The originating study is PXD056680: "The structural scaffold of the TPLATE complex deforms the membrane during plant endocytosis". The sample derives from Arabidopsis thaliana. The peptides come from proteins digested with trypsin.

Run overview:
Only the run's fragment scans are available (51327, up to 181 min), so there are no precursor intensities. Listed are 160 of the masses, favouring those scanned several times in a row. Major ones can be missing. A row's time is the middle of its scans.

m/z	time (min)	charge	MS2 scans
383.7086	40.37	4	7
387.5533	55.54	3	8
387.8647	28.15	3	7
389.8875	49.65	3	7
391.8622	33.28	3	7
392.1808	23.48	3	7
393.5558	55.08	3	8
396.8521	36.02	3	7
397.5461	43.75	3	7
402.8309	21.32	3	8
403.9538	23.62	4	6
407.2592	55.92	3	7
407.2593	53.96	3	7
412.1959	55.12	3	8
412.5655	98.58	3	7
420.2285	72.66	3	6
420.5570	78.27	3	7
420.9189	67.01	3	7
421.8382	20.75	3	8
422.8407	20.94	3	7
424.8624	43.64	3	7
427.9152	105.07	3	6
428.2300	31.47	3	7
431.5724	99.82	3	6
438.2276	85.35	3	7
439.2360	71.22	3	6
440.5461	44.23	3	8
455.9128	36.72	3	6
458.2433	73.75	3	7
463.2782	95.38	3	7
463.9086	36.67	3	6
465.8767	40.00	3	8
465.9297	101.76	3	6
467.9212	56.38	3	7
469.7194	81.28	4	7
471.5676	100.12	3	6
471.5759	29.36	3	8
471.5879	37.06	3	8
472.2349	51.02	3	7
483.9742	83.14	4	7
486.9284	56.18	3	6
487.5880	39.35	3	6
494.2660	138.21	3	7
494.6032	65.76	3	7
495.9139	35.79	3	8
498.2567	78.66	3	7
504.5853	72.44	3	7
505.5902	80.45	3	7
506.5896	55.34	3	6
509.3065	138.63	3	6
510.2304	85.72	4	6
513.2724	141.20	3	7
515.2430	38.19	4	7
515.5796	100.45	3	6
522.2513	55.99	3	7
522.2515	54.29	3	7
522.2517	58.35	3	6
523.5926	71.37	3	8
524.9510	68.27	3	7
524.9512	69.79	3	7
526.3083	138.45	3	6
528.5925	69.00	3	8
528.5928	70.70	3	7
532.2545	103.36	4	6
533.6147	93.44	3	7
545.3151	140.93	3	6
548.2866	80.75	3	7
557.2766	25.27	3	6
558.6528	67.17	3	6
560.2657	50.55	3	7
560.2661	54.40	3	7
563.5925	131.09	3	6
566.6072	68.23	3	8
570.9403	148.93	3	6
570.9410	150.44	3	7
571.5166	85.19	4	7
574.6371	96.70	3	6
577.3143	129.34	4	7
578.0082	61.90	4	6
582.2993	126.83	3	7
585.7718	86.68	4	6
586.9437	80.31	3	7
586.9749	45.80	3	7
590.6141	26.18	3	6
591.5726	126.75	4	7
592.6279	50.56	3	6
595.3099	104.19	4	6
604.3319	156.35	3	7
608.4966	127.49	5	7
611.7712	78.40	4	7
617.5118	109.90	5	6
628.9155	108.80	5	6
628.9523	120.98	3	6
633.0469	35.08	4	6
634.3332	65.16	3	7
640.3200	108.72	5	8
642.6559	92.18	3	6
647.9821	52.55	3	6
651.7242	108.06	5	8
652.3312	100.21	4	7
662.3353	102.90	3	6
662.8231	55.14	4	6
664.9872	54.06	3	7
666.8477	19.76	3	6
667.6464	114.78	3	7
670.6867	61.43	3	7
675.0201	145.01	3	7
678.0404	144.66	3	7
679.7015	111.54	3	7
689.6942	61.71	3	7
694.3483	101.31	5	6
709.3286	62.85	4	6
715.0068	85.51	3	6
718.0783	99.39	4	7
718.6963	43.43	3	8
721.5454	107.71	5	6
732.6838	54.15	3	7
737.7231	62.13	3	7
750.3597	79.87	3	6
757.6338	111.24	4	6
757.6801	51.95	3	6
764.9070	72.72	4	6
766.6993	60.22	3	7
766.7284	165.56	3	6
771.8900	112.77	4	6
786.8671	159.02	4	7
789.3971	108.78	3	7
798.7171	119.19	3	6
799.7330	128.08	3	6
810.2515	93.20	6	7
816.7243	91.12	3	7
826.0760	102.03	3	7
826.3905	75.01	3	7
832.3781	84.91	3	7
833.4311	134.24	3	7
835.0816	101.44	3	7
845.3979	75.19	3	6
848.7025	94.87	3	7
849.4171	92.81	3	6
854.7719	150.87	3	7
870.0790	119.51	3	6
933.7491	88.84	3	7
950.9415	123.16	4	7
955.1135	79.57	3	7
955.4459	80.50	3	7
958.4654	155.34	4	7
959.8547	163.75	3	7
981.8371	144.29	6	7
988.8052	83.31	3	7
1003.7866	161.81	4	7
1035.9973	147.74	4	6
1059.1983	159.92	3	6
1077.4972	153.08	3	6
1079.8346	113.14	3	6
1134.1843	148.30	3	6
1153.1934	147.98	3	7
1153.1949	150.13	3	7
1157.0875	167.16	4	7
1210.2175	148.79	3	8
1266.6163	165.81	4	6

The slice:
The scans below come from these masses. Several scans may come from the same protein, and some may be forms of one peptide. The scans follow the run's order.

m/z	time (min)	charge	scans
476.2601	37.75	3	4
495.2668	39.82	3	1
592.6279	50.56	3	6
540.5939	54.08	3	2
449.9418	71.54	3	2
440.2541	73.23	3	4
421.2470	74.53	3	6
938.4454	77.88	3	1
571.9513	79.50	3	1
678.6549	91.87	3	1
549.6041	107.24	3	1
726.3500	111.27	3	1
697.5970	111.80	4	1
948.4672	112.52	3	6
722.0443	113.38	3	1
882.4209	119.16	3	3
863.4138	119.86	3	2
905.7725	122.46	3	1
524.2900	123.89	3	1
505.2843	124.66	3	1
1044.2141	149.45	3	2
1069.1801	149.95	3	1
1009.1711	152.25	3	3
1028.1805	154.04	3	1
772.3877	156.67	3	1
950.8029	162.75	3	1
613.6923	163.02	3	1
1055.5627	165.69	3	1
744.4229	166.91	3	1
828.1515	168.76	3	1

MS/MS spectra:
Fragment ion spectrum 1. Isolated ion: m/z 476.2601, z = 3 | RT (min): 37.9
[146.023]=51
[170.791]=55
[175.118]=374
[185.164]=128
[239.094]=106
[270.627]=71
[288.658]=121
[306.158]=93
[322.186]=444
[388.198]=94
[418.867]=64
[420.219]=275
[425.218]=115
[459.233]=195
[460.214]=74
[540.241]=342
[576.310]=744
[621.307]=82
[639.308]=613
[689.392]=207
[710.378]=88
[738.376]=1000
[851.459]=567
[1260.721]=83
Assigned peaks:
b7	738.376
y6	576.310
b6	639.308
b8	851.459
y1	175.118
b5	540.241
y4	420.219
y7	689.392
y5-H2O	459.233
y6++	288.658
b4	425.218
a7	710.378
y5-NH3	460.214
b5++	270.627
Peptide matches:
1. STVHDVVLVGGSTR (confidence 0.99)

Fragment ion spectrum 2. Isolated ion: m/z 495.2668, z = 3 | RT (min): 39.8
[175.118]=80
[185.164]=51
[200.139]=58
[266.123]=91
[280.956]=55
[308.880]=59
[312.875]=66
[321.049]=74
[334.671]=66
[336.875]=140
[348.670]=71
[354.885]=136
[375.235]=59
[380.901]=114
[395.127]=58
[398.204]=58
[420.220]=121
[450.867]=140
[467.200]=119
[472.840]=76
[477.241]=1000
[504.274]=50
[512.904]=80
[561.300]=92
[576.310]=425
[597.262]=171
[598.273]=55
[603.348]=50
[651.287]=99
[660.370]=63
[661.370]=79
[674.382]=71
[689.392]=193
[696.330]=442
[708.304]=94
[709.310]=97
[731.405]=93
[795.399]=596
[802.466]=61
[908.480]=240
Relative to scan 1, this peptide measures about 57.02 Da heavier. Recurring here: scan 1's y1, y4, y6 and y7. Shifted by that mass: scan 1's b5 to 597.262, b6 to 696.330, b7 to 795.399, b8 to 908.480.
Assigned peaks:
y5	477.241
b7	795.399
b6	696.330
y6	576.310
b8	908.480
y7	689.392
b5	597.262
y4	420.220
b11++	561.300
y1	175.118
b6++	348.670
b7++	398.204
b9++	504.274
Peptide matches:
1. STVH(cam)DVVLVGGSTR (confidence 0.50)
2. (cam)-STVHDVVLVGGSTR (confidence 0.15)
3. STVHD(cam)VVLVGGSTR (confidence 0.05)
4. none of these (confidence 0.30)

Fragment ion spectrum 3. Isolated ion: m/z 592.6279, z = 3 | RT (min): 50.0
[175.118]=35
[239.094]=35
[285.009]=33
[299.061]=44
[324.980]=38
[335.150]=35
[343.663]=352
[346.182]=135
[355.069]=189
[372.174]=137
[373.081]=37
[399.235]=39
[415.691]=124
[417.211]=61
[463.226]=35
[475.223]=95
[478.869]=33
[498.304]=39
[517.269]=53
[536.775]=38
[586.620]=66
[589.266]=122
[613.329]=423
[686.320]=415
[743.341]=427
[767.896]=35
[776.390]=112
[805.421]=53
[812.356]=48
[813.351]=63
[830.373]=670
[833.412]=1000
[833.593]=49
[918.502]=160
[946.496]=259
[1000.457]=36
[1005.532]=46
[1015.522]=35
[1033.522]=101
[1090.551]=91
Assigned peaks:
b7	833.412
y8	830.373
y7	743.341
b5	613.329
y6	686.320
y6++	343.663
b8	946.496
a8	918.502
y7++	372.174
y3	346.182
y8++	415.691
y5	589.266
b6	776.390
b9	1033.522
y4	475.223
b10	1090.551
prec-H2O+++	586.620
y8-NH3	813.351
b7++	417.211
a7	805.421
b9++	517.269
y8-H2O	812.356
a9	1005.532
b4	498.304
b3	399.235
b10-H2O++	536.775
y9-H2O++	463.226
y1	175.118
y6-NH3++	335.150
b9-H2O	1015.522
Peptide matches:
1. RLEVDYGLSGPNEGNR (confidence 0.99)

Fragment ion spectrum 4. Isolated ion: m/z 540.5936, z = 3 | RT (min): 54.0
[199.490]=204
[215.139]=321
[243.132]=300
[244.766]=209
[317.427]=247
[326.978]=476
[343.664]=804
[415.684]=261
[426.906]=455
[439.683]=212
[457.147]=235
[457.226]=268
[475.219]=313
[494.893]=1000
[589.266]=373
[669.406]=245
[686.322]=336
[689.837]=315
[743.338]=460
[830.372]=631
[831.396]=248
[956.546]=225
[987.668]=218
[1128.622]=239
Relative to scan 3, this peptide measures about 156.10 Da lighter. The peaks in common include that scan's y4, y5, y6, y6++, y7, y8 and y8++. Moved by the same mass: scan 3's b3 to 243.132 (b2 here), b5 to 457.226 (b4 here).
Assigned peaks:
y6++	343.664
y8	830.372
y7	743.338
y5	589.266
y6	686.322
a2	215.139
y4	475.219
b2	243.132
b4	457.226
y8++	415.684
Peptide matches:
1. LEVDYGLSGPNEGNR (confidence 0.99)

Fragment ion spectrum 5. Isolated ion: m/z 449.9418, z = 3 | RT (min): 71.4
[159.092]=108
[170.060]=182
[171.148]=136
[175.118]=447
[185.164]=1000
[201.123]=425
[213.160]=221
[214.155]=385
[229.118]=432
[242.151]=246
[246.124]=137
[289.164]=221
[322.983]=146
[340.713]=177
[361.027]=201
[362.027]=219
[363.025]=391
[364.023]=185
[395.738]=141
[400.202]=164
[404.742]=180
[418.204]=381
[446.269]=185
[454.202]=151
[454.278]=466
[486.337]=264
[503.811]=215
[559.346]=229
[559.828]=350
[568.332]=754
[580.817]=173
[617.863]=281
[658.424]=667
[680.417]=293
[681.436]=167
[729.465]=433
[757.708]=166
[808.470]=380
Assigned peaks:
a2	185.164
y9++	568.332
y7++	454.278
y1	175.118
internal-VE	229.118
internal-VE-CO	201.123
y6	808.470
y9-NH3++	559.828
y5	680.417
y10++	617.863
y4	486.337
b2	213.160
y8++	503.811
y6++	404.742
y5++	340.713
Peptide matches:
1. LVEVVQH(cam)IVVR (confidence 0.90)

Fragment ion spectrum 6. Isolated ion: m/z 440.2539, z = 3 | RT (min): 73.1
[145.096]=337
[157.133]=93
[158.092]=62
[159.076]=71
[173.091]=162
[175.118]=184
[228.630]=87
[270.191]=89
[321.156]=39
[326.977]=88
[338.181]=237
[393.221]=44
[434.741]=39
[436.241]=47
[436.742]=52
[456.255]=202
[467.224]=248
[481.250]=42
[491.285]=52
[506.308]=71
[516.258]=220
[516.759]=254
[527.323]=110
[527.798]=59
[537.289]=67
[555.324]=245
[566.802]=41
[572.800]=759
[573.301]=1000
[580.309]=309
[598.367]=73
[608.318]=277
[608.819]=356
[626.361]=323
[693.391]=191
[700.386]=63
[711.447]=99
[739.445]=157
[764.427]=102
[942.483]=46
Assigned peaks:
b5	626.361
y4	580.309
y3	467.224
b4	555.324
y2	338.181
b3	456.255
y5	693.391
y1	175.118
b6	739.445
y6	764.427
a6	711.447
b2	270.191
b3++	228.630
a5	598.367
y1-NH3	158.092
b8++	491.285
y2-NH3	321.156
Peptide matches:
1. RIE(cam)VALIEYR (confidence 0.70)
2. (cam)-RIEVALIEYR (confidence 0.20)

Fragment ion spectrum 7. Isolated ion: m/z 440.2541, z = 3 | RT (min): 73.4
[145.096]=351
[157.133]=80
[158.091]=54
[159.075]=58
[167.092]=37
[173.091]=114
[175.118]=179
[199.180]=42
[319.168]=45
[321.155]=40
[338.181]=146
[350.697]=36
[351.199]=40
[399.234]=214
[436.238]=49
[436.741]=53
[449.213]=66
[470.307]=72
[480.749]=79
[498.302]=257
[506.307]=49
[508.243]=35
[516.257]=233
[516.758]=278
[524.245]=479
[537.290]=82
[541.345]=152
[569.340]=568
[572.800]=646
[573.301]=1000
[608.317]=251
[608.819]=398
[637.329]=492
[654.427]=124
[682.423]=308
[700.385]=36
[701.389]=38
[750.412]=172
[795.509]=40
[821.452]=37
Assigned peaks:
b5	569.340
y4	637.329
y3	524.245
b6	682.423
b4	498.302
b3	399.234
y1	175.118
y5	750.412
a5	541.345
y2	338.181
a6	654.427
a4	470.307
y1-NH3	158.091
y4++	319.168
b7	795.509
y2-NH3	321.155
y6	821.452
Peptide matches:
1. RIEVALIE(cam)YR (confidence 0.90)

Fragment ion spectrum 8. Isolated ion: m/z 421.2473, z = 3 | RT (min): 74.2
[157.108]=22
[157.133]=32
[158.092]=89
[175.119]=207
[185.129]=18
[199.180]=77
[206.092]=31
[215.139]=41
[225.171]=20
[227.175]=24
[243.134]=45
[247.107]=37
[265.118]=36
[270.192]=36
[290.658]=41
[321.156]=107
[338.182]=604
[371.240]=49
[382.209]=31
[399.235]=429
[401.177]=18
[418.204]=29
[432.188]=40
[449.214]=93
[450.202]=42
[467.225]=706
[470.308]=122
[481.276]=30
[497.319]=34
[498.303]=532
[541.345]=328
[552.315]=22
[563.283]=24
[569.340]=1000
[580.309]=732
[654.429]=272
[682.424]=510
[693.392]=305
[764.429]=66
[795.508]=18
Relative to scan 7, this peptide measures about 57.02 Da lighter. Shared peaks include that scan's b3, b4, b5, b6, b7, y1 and y2. Shifted by that mass, divided by the ion's charge: scan 7's y3 to 467.225, y4 to 580.309, y4++ to 290.658, y5 to 693.392, y6 to 764.429.
Assigned peaks:
b5	569.340
y4	580.309
y3	467.225
y2	338.182
b4	498.303
b6	682.424
b3	399.235
a5	541.345
y5	693.392
a6	654.429
y1	175.119
a4	470.308
y2-NH3	321.156
y3-H2O	449.214
y1-NH3	158.092
internal-LI-CO	199.180
y6	764.429
a3	371.240
internal-IE	243.134
y3-NH3	450.202
y4++	290.658
internal-IE-CO	215.139
b2	270.192
internal-AL-CO	157.133
b3-NH3	382.209
b4-NH3	481.276
internal-LI	227.175
y4-NH3	563.283
y1-H2O	157.108
b5-NH3	552.315
internal-AL	185.129
b7	795.508
Peptide matches:
1. RIEVALIEYR (confidence 0.99)

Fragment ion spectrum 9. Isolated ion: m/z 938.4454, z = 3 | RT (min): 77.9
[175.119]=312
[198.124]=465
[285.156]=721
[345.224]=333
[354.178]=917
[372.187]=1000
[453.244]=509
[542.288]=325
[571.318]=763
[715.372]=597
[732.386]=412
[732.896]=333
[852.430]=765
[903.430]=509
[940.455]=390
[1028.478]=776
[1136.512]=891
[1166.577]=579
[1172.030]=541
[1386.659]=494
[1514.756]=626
Assigned peaks:
b3	372.187
b3-H2O	354.178
y22++	1136.512
y20++	1028.478
y8	852.430
y5	571.318
b2	285.156
y7	715.372
y11	1166.577
y23++	1172.030
b4-H2O	453.244
y18++	903.430
y13	1386.659
y3	345.224
b5	542.288
y1	175.119
Peptide matches:
1. (cam)-LNSVASESYGSFGAGYQVSHGSPEAVR (confidence 0.75)
2. none of these (confidence 0.25)

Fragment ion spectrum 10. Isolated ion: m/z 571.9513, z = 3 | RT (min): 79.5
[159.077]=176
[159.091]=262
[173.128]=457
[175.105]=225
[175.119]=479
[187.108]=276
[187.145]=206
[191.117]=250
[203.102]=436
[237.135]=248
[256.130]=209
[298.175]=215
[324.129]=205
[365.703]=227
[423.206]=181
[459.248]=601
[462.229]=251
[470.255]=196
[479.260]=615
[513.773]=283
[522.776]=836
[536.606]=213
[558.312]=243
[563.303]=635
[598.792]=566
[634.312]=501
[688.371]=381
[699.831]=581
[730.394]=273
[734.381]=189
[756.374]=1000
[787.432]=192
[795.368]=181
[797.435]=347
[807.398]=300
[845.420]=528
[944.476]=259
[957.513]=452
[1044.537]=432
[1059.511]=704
Assigned peaks:
y13++	756.374
y9	1059.511
y3	459.248
y12++	699.831
y10++	598.792
y7	845.420
y11++	634.312
y1	175.119
b2	203.102
y6	730.394
y6++	365.703
a2	175.105
b3-H2O	298.175
internal-AHD	324.129
internal-SA	159.077
Peptide matches:
1. TTLMAHDVDSALHFR (confidence 0.99)

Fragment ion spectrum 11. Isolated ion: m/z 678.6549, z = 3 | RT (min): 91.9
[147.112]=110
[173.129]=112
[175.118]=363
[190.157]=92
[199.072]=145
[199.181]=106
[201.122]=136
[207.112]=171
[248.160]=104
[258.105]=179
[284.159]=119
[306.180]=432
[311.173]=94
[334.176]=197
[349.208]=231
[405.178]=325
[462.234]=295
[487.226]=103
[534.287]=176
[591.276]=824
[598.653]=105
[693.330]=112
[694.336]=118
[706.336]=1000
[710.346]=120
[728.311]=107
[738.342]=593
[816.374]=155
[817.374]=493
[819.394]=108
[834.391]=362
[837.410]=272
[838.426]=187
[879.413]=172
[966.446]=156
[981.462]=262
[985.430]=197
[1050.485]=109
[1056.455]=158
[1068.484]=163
Assigned peaks:
y7	706.336
b4	591.276
b5	738.342
y8-NH3	817.374
a2	306.180
y8	834.391
internal-QEF	405.178
b3	462.234
b6	837.410
y9	981.462
y3	349.208
b2	334.176
internal-QE	258.105
y5	534.287
y10	1068.484
b7	966.446
a5	710.346
y1	147.112
y10-H2O	1050.485
y2	248.160
Peptide matches:
1. (cam)-LYQEFVESFQGDNATTK (confidence 0.75)
2. none of these (confidence 0.25)

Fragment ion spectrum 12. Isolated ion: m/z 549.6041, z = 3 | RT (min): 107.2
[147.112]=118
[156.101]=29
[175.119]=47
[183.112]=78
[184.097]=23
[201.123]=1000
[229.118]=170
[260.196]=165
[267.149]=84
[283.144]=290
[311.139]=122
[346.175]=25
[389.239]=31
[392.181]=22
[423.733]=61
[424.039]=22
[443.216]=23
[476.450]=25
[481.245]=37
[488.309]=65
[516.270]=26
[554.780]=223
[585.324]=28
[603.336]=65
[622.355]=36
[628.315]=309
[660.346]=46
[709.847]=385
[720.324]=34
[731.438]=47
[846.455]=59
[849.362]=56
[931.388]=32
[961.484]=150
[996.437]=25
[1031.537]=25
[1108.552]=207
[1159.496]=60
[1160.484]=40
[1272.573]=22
Assigned peaks:
a2	201.123
y11++	709.847
y10++	628.315
internal-YF-CO	283.144
y9++	554.780
y9	1108.552
b2	229.118
y2	260.196
y8	961.484
internal-YF	311.139
y1	147.112
y5	603.336
y4	488.309
y7++	423.733
b9	1159.496
y7	846.455
y6	731.438
y8++	481.245
y3	389.239
y5-H2O	585.324
b3	392.181
Peptide matches:
1. DLYFFDDKDVELK (confidence 0.99)

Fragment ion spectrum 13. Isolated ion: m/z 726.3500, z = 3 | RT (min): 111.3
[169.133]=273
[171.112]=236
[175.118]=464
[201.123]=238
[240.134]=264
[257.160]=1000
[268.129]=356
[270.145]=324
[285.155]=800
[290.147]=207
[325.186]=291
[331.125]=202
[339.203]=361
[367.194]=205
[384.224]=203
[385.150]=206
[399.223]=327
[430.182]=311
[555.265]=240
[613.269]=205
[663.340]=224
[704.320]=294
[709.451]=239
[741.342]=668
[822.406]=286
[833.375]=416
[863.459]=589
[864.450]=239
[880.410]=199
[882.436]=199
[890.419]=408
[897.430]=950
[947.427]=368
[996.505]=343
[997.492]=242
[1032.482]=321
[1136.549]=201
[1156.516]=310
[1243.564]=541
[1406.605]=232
Assigned peaks:
y7	897.430
y5	741.342
y10	1243.564
y1	175.118
y14++	833.375
y16++	947.427
y8	996.505
b4	399.223
y18++	1032.482
y9	1156.516
y6-H2O	822.406
y4	555.265
b2	171.112
y11	1406.605
y2	290.147
y10-H2O++	613.269
y7-NH3	880.410
Peptide matches:
1. IGIDLGTTYSC(cam)VGVWQHDR (confidence 0.99)

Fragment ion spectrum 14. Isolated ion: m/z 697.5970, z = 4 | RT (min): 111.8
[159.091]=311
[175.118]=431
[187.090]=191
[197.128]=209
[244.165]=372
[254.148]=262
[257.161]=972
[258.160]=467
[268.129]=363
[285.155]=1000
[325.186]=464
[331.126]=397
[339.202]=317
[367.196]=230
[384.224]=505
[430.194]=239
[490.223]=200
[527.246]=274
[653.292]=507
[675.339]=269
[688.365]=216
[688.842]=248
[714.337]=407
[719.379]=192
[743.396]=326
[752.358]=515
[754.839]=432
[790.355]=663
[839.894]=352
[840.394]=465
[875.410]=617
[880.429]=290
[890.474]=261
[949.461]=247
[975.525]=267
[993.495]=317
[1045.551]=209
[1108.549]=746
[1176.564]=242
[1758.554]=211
Assigned peaks:
y6	752.358
y5	653.292
y1	175.118
b12++	714.337
y8	993.495
y7	880.429
b9-NH3++	527.246
y4	490.223
b6	719.379
Peptide matches:
1. KEQVFSTYSDNQPGVLIQVYEGER selected as M+1 (confidence 0.90)

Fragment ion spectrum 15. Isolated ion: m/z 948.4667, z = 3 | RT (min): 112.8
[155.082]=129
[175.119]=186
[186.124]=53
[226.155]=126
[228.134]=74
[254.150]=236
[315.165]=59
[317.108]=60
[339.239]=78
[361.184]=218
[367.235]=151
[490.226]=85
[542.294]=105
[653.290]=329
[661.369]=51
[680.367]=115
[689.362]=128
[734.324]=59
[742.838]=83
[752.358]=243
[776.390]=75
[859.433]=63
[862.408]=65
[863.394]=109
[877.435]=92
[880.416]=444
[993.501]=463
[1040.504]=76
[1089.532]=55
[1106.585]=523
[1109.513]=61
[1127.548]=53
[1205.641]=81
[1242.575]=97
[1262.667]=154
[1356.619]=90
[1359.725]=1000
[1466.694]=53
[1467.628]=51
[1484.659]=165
Assigned peaks:
y12	1359.725
y9	1106.585
y8	993.501
y7	880.416
y5	653.290
y6	752.358
internal-PGV	254.150
y3	361.184
y1	175.119
b12	1484.659
y11	1262.667
internal-PGVL	367.235
internal-PG	155.082
b5	689.362
y12++	680.367
y7-NH3	863.394
b4	542.294
b10	1242.575
b7	877.435
b11	1356.619
y4	490.226
b12++	742.838
y10	1205.641
b8	1040.504
b6	776.390
internal-QV	228.134
y7-H2O	862.408
b7-H2O	859.433
internal-SDN	317.108
b2	315.165
b12-NH3++	734.324
b1	186.124
b9	1127.548
b12-NH3	1467.628
a5	661.369
Peptide matches:
1. (cam)-KEQVFSTYSDNQPGVLIQVYEGER (confidence 0.80)
2. K(cam)EQVFSTYSDNQPGVLIQVYEGER (confidence 0.05)

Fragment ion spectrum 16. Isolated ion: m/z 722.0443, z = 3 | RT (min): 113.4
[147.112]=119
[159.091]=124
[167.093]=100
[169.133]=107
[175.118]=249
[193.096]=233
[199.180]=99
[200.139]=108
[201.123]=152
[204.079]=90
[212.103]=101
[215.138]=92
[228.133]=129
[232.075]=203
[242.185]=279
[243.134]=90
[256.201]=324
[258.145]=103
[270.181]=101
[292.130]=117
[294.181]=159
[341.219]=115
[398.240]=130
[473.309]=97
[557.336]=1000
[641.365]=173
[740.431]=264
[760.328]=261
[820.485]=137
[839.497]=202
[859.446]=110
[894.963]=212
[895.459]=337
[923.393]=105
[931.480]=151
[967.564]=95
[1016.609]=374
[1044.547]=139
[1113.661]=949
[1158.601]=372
Assigned peaks:
y10++	557.336
y10	1113.661
y9	1016.609
b8	760.328
b2	232.075
internal-PPVTFV	641.365
internal-PPV	294.181
internal-SL	201.123
y7	820.485
internal-VQ	228.133
y1	147.112
internal-YQ	292.130
internal-VQ-CO	200.139
b9	923.393
y2-NH3	258.145
y4	473.309
internal-LE-CO	215.138
a2	204.079
internal-LE	243.134
Peptide matches:
1. AC(cam)ASLEAGYQPPVTFVVVQK (confidence 0.90)

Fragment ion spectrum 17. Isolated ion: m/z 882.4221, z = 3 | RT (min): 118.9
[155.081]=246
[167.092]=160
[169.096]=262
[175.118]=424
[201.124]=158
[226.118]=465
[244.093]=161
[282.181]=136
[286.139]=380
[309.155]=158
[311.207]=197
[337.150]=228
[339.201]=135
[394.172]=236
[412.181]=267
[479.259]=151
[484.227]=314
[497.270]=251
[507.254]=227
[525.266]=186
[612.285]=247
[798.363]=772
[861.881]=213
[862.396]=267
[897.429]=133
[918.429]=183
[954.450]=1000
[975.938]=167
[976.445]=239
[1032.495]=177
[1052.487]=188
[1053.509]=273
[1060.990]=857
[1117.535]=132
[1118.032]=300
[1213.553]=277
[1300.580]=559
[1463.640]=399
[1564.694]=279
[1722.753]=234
Assigned peaks:
y7	954.450
y18++	1060.990
y5	798.363
y10	1300.580
internal-GPA	226.118
y1	175.118
y11	1463.640
internal-GID	286.139
y3	484.227
y19++ iso1	1118.032
y12	1564.694
y9	1213.553
y8	1053.509
b5	412.181
internal-PA	169.096
a6	497.270
y4	612.285
internal-GP	155.081
y16++ iso1	976.445
b5-H2O	394.172
y14	1722.753
b6-H2O	507.254
y14++	861.881
y18-NH3++	1052.487
b6	525.266
y15++	918.429
y17++	1032.495
y16++	975.938
b3	244.093
internal-PAI	282.181
internal-GPAI	339.201
y6	897.429
y19++	1117.535
Peptide matches:
1. GEGPAIGIDLGTTYSC(cam)VGVWQH(cam)DR (confidence 0.65)
2. GEGPAIGIDLGTTYSC(cam)VGVWQHD(cam)R (confidence 0.10)
3. none of these (confidence 0.25)

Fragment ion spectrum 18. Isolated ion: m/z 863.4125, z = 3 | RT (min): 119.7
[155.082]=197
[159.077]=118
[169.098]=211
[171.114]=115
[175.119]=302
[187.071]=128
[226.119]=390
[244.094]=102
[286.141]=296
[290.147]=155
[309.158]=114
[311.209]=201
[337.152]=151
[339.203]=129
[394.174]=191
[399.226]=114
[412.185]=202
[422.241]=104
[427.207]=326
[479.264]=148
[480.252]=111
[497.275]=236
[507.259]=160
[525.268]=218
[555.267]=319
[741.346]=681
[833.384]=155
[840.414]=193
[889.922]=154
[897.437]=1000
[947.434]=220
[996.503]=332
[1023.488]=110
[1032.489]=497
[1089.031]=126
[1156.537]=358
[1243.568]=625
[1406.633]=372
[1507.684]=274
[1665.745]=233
Against scan 13, the neutral mass is about 411.19 Da heavier. Recurring here: that scan's y7, y8, y9, y10, y11, y14++, y16++ and y18++.
Assigned peaks:
y7	897.437
y5	741.346
y10	1243.568
y18++	1032.489
internal-GPA	226.119
y11	1406.633
y9	1156.537
y8	996.503
y3	427.207
y4	555.267
y1	175.119
internal-GID	286.141
y12	1507.684
a6	497.275
y14	1665.745
y16++	947.434
b6	525.268
internal-PA	169.098
b5	412.185
internal-GP	155.082
y6	840.414
b5-H2O	394.174
b6-H2O	507.259
y2	290.147
y14++	833.384
y15++	889.922
internal-GPAI	339.203
b2	187.071
y19++	1089.031
a2	159.077
internal-IG	171.114
internal-IGID	399.226
y18-H2O++	1023.488
b3	244.094
Peptide matches:
1. GEGPAIGIDLGTTYSC(cam)VGVWQHDR (confidence 0.99)

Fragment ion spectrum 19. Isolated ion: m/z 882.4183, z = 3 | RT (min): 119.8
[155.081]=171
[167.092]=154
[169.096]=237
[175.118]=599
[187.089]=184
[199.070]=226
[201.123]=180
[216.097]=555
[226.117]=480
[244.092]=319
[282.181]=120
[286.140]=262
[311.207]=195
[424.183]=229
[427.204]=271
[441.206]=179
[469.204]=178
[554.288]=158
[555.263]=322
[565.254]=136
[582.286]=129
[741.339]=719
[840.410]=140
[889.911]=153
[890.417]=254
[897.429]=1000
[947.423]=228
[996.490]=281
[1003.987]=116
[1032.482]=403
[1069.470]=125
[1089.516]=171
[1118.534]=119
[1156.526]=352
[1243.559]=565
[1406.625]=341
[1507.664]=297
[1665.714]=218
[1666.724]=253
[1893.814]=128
Against scan 18, this peptide measures about 57.02 Da heavier. Shared peaks include scan 18's y9, y10, y11, y12, y14, y15++, y16++ and y18++. Moved by the same mass: scan 18's b2 to 244.092, b5 to 469.204, b6 to 582.286.
Assigned peaks:
y7	897.429
y5	741.339
y1	175.118
y10	1243.559
a2	216.097
internal-GPA	226.117
y18++	1032.482
y9	1156.526
y11	1406.625
y4	555.263
b2	244.092
y12	1507.664
y8	996.490
y3	427.204
internal-GID	286.140
y15++ iso1	890.417
y14 iso1	1666.724
internal-PA	169.096
y16++	947.423
y14	1665.714
a5	441.206
b5	469.204
internal-GP	155.081
a6	554.288
y15++	889.911
y6	840.410
b6	582.286
internal-PAI	282.181
Peptide matches:
1. (cam)-GEGPAIGIDLGTTYSC(cam)VGVWQHDR (confidence 0.55)
2. GE(cam)GPAIGIDLGTTYSC(cam)VGVWQHDR (confidence 0.15)
3. none of these (confidence 0.30)

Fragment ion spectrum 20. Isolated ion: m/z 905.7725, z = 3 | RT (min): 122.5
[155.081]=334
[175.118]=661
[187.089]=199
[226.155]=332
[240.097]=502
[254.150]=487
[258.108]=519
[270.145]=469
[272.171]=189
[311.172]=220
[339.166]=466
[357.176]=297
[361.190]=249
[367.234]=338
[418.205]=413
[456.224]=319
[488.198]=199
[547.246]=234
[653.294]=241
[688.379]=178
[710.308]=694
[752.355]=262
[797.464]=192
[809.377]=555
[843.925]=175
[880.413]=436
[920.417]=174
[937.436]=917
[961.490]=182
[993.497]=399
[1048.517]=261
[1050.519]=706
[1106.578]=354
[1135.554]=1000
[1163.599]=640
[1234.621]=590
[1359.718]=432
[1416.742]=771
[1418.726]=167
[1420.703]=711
Assigned peaks:
y7	937.436
y12	1416.742
y8	1050.519
y5	710.308
y1	175.118
y9	1163.599
y6	809.377
b2	258.108
b2-H2O	240.097
internal-PGV	254.150
b3-H2O	339.166
y3	418.205
internal-PGVL	367.234
internal-PG	155.081
b3	357.176
y4	547.246
Peptide matches:
1. EQVFSTYSDNQPGVLIQVYEGE(cam)R (confidence 0.70)
2. none of these (confidence 0.30)

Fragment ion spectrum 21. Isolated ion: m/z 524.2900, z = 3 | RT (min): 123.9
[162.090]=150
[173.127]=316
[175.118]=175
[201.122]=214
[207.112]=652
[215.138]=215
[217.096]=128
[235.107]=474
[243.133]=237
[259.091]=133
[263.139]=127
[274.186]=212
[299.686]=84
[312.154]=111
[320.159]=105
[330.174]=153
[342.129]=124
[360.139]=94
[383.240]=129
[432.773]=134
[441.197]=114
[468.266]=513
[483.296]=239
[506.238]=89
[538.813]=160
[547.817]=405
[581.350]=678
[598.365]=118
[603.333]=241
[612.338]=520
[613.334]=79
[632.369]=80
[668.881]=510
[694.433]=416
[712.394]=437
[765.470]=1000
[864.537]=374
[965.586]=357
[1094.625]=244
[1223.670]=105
Assigned peaks:
y6	765.470
y4	581.350
a2	207.112
y10++	612.338
y3	468.266
y11++	668.881
b2	235.107
y12++	712.394
y5	694.433
y9++	547.817
y7	864.537
y8	965.586
internal-SL-CO	173.127
y9	1094.625
y10-H2O++	603.333
y8++	483.296
internal-LE	243.133
internal-LE-CO	215.138
internal-SL	201.122
y2	274.186
y1	175.118
y9-H2O++	538.813
y7++	432.773
internal-EE	259.091
y6++	383.240
b2-H2O	217.096
internal-EET-H2O	342.129
y10	1223.670
internal-EET	360.139
Peptide matches:
1. FSLEETVAILH(cam)VR (confidence 0.90)

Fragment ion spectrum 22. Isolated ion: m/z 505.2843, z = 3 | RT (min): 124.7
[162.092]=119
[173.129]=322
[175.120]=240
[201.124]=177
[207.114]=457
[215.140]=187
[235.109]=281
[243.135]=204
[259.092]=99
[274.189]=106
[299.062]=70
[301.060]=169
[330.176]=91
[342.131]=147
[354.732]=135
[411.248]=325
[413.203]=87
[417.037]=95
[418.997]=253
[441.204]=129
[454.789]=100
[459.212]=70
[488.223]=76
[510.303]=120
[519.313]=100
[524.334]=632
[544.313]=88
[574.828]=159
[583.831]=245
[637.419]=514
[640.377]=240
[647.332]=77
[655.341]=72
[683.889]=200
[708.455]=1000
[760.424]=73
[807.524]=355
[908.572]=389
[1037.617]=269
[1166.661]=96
Against scan 21, this peptide measures about 57.02 Da lighter. The peaks in common include that scan's b2, y1 and y2. Shifted by that mass, divided by the ion's charge: scan 21's y3 to 411.248, y4 to 524.334, y5 to 637.419, y6 to 708.455, y6++ to 354.732.
Assigned peaks:
y6	708.455
y4	524.334
y5	637.419
a2	207.114
y8	908.572
y7	807.524
y3	411.248
internal-SL-CO	173.129
b2	235.109
y9	1037.617
y10++	583.831
y1	175.120
y11++	640.377
internal-LE	243.135
y12++	683.889
internal-LE-CO	215.140
internal-SL	201.124
y10-H2O++	574.828
y6++	354.732
y9-H2O++	510.303
y2	274.189
y9++	519.313
y8++	454.789
internal-EE	259.092
y10	1166.661
internal-SLEE	459.212
Peptide matches:
1. FSLEETVAILHVR (confidence 0.99)

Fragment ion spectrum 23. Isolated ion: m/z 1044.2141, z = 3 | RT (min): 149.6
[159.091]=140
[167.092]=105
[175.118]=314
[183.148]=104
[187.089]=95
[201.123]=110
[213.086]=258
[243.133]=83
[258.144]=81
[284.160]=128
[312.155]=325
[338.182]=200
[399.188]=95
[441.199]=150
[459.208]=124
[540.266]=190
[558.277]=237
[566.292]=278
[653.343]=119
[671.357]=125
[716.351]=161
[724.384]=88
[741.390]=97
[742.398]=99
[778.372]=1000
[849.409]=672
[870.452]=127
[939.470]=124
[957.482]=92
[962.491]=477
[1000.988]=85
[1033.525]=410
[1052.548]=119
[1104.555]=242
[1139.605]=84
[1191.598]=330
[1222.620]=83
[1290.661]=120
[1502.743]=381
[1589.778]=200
Assigned peaks:
y6	778.372
y7	849.409
y8	962.491
y9	1033.525
y14	1502.743
y11	1191.598
b3-H2O	312.155
y1	175.118
y4	566.292
internal-PD	213.086
y10	1104.555
b5	558.277
y15	1589.778
y2	338.182
b5-H2O	540.266
b4-H2O	441.199
b8	870.452
b6	671.357
b4	459.208
b9-H2O	939.470
y12	1290.661
b10-H2O	1052.548
b6-H2O	653.343
internal-SI	201.123
b7	742.398
internal-SPDV	399.188
b9	957.482
b7-H2O	724.384
internal-IE	243.133
internal-SIG	258.144
Peptide matches:
1. ESIEVIAQSIGLSTLSPDVSAALAPDVEYR (confidence 0.99)

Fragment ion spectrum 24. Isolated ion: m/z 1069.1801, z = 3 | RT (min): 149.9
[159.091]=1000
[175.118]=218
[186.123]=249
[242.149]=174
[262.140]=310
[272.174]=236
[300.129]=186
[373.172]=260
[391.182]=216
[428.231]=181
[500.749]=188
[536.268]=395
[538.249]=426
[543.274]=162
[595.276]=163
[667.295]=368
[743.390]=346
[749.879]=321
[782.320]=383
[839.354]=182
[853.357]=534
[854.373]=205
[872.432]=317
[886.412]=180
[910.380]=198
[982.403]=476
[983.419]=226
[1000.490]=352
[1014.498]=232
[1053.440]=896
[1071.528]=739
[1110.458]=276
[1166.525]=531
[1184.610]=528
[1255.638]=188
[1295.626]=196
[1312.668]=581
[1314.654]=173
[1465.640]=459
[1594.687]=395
Assigned peaks:
immonium W	159.091
y9	1053.440
b9	1071.528
b11	1312.668
y7	853.357
y10	1166.525
b10	1184.610
y8	982.403
y13	1465.640
y4	538.249
b9++	536.268
y14	1594.687
y6	782.320
y5	667.295
b8	1000.490
b6	743.390
b12++	749.879
b7	872.432
y2	262.140
y3-H2O	373.172
b1	186.123
y3	391.182
y15++	854.373
b11-NH3	1295.626
b8++	500.749
internal-GNQ	300.129
internal-IQW	428.231
internal-IQ	242.149
b4	543.274
Peptide matches:
1. (cam)-KIEDSIEQAIQWLEGNQLAEADEFEDK (confidence 0.80)
2. K(cam)IEDSIEQAIQWLEGNQLAEADEFEDK (confidence 0.05)
3. none of these (confidence 0.15)

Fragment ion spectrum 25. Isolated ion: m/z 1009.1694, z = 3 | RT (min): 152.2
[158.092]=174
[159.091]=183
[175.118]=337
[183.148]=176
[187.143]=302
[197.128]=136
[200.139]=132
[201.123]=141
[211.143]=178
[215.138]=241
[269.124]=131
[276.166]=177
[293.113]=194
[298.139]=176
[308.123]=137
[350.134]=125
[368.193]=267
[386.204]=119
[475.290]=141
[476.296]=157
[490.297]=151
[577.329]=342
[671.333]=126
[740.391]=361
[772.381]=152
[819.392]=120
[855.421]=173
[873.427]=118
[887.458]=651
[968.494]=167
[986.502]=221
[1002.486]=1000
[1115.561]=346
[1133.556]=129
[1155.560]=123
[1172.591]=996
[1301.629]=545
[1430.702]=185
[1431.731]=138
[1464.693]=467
Assigned peaks:
y8	1002.486
y10	1172.591
y7	887.458
y11	1301.629
y12	1464.693
y6	740.391
y9	1115.561
y5	577.329
y1	175.118
a2	187.143
b2	215.138
internal-YE	293.113
b14-H2O	1430.702
y2	276.166
y1-NH3	158.092
b8-H2O	772.381
y4	490.297
internal-LS	201.123
b2-H2O	197.128
b11	1133.556
b7-H2O	671.333
internal-YEG	350.134
y10-NH3	1155.560
b9-H2O	873.427
Peptide matches:
1. TLSSTAQTTIEIDSLYEGIDFYSTITR (confidence 0.99)

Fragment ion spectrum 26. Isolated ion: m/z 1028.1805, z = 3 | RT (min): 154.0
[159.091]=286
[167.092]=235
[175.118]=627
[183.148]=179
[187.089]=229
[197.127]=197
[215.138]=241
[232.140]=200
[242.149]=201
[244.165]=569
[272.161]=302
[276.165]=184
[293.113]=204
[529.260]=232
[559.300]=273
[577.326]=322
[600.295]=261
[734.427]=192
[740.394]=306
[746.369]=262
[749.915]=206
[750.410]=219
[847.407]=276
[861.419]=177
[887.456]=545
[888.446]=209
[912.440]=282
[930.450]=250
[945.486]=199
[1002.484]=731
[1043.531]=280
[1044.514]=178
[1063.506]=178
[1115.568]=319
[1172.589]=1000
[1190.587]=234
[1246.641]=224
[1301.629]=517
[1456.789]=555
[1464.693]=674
Assigned peaks: no ion series assigned
Peptide matches: unassigned

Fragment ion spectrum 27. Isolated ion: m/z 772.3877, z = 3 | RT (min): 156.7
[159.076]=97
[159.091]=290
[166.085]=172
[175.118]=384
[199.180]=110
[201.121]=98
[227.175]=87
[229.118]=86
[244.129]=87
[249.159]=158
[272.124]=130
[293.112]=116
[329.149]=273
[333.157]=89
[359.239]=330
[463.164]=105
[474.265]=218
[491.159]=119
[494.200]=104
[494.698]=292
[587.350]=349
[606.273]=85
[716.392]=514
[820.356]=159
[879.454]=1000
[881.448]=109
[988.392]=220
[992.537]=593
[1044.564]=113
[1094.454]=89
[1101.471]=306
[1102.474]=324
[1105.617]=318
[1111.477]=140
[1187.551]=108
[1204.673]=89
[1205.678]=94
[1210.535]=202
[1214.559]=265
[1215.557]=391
Assigned peaks:
y7	879.454
y8	992.537
y6	716.392
y1	175.118
y5	587.350
y3	359.239
y9	1105.617
y4	474.265
b11	1210.535
b10	1111.477
b3	272.124
internal-YE	293.112
internal-LL-CO	199.180
internal-LD-CO	201.121
internal-GQF	333.157
a3	244.129
internal-LL	227.175
internal-LD	229.118
Peptide matches:
1. DGVSEGQFYQVLLYELDAIR (confidence 0.99)

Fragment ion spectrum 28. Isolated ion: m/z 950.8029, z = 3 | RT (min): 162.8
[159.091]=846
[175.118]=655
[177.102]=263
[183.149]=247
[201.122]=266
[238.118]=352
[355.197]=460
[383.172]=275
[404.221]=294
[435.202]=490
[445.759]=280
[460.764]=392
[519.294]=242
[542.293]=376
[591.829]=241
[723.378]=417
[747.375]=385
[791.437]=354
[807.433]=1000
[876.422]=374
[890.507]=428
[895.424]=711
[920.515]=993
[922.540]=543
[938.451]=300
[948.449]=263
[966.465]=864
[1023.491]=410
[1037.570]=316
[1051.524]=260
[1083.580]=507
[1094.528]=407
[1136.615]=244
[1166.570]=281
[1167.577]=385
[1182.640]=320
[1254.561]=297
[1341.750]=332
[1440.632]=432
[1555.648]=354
Assigned peaks:
b7	807.433
b8	920.515
y1	175.118
b9	1083.580
y3	435.202
y12	1440.632
y8	1023.491
y9	1094.528
b8++	460.764
y6	747.375
b9++	542.293
y7	876.422
y13	1555.648
b10	1182.640
y10	1254.561
b7++	404.221
b10++	591.829
Peptide matches:
1. H(cam)VIDTLALYVLDGEC(cam)AFEQAIMER (confidence 0.55)
2. HVID(cam)TLALYVLDGEC(cam)AFEQAIMER (confidence 0.05)
3. none of these (confidence 0.40)

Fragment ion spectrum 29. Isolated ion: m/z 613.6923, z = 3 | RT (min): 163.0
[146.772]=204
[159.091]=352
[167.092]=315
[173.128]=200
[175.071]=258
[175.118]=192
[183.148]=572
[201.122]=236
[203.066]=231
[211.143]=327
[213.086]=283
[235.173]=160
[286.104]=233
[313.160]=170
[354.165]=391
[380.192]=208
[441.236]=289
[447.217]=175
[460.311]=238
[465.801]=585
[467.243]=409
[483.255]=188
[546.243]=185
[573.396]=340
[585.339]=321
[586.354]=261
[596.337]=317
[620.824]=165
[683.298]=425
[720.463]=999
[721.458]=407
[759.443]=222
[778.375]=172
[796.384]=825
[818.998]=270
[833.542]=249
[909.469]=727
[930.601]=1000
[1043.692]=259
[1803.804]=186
Assigned peaks:
y8	930.601
y6	720.463
b7	796.384
b8	909.469
y8++	465.801
internal-LP-CO	183.148
b6	683.298
y5	573.396
internal-LP	211.143
y14++	818.998
y9	1043.692
a2	175.071
y7	833.542
y4	460.311
internal-LS	201.122
b3-H2O	286.104
b2	203.066
internal-IEH	380.192
internal-LS-CO	173.128
b5	546.243
b7-H2O	778.375
Peptide matches:
1. DSTIEHLLPIFLSLLK (confidence 0.99)

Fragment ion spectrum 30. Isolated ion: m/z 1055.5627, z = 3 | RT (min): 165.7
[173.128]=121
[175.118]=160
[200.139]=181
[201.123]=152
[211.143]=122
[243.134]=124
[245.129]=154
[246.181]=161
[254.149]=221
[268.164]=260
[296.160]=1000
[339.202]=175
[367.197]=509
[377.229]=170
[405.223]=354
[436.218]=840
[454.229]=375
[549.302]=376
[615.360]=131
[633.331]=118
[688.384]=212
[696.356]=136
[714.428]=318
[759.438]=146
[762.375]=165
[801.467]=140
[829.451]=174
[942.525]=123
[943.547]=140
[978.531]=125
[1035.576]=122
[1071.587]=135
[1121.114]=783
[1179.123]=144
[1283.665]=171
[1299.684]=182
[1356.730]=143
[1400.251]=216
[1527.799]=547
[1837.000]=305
Assigned peaks:
b3	296.160
b5-H2O	436.218
y20++	1121.114
y13	1527.799
b4	367.197
b6-H2O	549.302
b5	454.229
internal-PGLH	405.223
y16	1837.000
a3	268.164
y6	688.384
y23++	1299.684
a4	339.202
y11	1283.665
y2	246.181
internal-PF	245.129
internal-SL	201.123
y7	801.467
b7	696.356
internal-PGLHPL	615.360
y17-H2O++	978.531
internal-LE	243.134
internal-PL	211.143
y9	1035.576
internal-SL-CO	173.128
y11-H2O++	633.331
Peptide matches:
1. (pyro)-QALASLEIDPGLHPLVPFFTSFIAEEIVK (confidence 0.90)

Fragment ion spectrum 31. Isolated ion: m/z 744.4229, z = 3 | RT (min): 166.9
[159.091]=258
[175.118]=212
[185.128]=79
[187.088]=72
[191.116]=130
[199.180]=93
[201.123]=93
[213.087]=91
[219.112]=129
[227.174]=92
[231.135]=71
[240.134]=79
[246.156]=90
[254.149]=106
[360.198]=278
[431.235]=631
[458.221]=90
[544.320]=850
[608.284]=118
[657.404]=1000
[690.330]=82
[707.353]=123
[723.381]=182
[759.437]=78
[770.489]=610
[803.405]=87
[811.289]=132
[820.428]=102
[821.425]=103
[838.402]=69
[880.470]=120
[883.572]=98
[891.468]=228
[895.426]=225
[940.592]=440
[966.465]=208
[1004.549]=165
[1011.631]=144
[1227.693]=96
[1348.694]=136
Assigned peaks:
y6	657.404
y5	544.320
y4	431.235
y7	770.489
y9	940.592
y3	360.198
b8	891.468
y1	175.118
b9	1004.549
y10	1011.631
b13	1348.694
a2	191.116
b2	219.112
b6	707.353
b5	608.284
b7 iso1	821.425
b7	820.428
y8	883.572
y12	1227.693
internal-LL-CO	199.180
internal-LS	201.123
internal-LL	227.174
y2	246.156
b7-NH3	803.405
b6-NH3	690.330
internal-IA	185.128
Peptide matches:
1. AFFNQVIALSEAGLLLLANAR (confidence 0.99)

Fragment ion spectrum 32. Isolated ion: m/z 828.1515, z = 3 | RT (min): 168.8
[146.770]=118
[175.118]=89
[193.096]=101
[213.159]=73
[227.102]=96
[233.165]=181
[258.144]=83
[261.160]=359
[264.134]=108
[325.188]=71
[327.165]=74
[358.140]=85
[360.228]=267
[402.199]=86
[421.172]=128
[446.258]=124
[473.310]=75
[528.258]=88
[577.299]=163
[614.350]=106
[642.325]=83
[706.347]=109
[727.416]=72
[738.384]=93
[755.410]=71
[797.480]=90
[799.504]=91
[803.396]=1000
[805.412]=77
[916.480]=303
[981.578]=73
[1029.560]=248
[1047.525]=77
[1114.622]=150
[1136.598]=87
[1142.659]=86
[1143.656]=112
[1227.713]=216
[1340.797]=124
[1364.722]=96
Assigned peaks:
y7	803.396
b2	261.160
y8	916.480
b3	360.228
y9	1029.560
b11	1227.713
a2	233.165
y5	577.299
b10	1114.622
b12	1340.797
y4	446.258
y10 iso1	1143.656
y6	706.347
internal-PE	227.102
b7	797.480
y10	1142.659
y7++	402.199
internal-PEM	358.140
internal-PNLGPY	642.325
y2-H2O	258.144
b4	473.310
internal-LV	213.159
internal-LPN	325.188
Peptide matches:
1. FLVLPNLGPYLLLLLPEMGLEK (confidence 0.99)

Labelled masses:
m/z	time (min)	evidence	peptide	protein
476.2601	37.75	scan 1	STVHDVVLVGGSTR	HSP70-1
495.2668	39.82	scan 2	STVH(cam)DVVLVGGSTR (uncertain)	HSP70-1, if the peptide is right
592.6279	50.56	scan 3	RLEVDYGLSGPNEGNR	RRC1
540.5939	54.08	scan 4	LEVDYGLSGPNEGNR	RRC1
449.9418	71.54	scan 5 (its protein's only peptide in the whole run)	LVEVVQH(cam)IVVR	rpoC2 (rests on one peptide)
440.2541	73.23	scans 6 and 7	RIEVALIE(cam)YR	RRC1
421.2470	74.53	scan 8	RIEVALIEYR	RRC1
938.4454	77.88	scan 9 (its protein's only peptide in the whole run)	(cam)-LNSVASESYGSFGAGYQVSHGSPEAVR (uncertain)	GYF domain-containing protein (F4I983), if the peptide is right (rests on one peptide)
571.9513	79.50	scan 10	TTLMAHDVDSALHFR	TAF6B
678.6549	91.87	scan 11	(cam)-LYQEFVESFQGDNATTK (uncertain)	RRC1, if the peptide is right
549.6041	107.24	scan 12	DLYFFDDKDVELK	TAF6B
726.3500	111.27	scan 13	IGIDLGTTYSC(cam)VGVWQHDR	HSP70-1 (or a close relative)
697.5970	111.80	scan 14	KEQVFSTYSDNQPGVLIQVYEGER selected as M+1	HSP70-1 (or a close relative)
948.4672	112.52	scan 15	(cam)-KEQVFSTYSDNQPGVLIQVYEGER (site uncertain)	HSP70-1 (or a close relative)
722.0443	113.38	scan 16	AC(cam)ASLEAGYQPPVTFVVVQK	AGO1
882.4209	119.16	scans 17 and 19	GEGPAIGIDLGTTYSC(cam)VGVWQH(cam)DR (uncertain)	HSP70-1 (or a close relative), if the peptide is right
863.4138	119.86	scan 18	GEGPAIGIDLGTTYSC(cam)VGVWQHDR	HSP70-1 (or a close relative)
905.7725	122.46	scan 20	EQVFSTYSDNQPGVLIQVYEGE(cam)R (uncertain)	HSP70-1 (or a close relative), if the peptide is right
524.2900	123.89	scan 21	FSLEETVAILH(cam)VR	hypothetical protein (A0A7G2EKA0)
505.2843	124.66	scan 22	FSLEETVAILHVR	hypothetical protein (A0A7G2EKA0)
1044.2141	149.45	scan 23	ESIEVIAQSIGLSTLSPDVSAALAPDVEYR	TAF6B
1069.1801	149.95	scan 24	(cam)-KIEDSIEQAIQWLEGNQLAEADEFEDK (site uncertain)	HSP70-1
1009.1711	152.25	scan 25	TLSSTAQTTIEIDSLYEGIDFYSTITR	HSP70-1
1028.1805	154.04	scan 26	unknown	-
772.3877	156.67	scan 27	DGVSEGQFYQVLLYELDAIR	AGO1 (or a close relative)
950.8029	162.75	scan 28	H(cam)VIDTLALYVLDGEC(cam)AFEQAIMER (uncertain)	RRC1, if the peptide is right
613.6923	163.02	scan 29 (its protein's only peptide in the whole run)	DSTIEHLLPIFLSLLK	PP2AA1 (rests on one peptide)
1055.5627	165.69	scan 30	(pyro)-QALASLEIDPGLHPLVPFFTSFIAEEIVK	TAF6B
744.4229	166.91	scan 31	AFFNQVIALSEAGLLLLANAR	VCR
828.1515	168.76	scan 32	FLVLPNLGPYLLLLLPEMGLEK	TAF6B

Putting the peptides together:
- Scans 1, 13, 14, 15, 18, 24 and 25: 6 peptides of Heat shock 70 kDa protein 1 (HSP70-1, P22953). These scans cover residues 5-28, 279-305, 335-348, 430-453 and 575-601 of its 651 residues. 3 of the peptides could also come from a close relative. Scans 2, 17, 19 and 20 may belong here too.
- Scans 3, 4, 6, 7 and 8: 3 peptides of Protein RRC1 (RRC1, Q9C5J3). These scans cover residues 801-810 and 834-849 of its 946 residues. Scans 11 and 28 may belong here too.
- Scans 10, 12, 23, 30 and 32: 5 peptides of Transcription initiation factor TFIID subunit 6b (TAF6B, F4HVA6). These scans cover residues 5-34, 75-89, 110-122, 206-234 and 352-373 of its 527 residues.
- Scans 16 and 27: 2 peptides of Protein argonaute 1 (AGO1, O04379). These scans cover residues 846-865 and 867-886 of its 1048 residues. 1 of the peptides could also come from a close relative.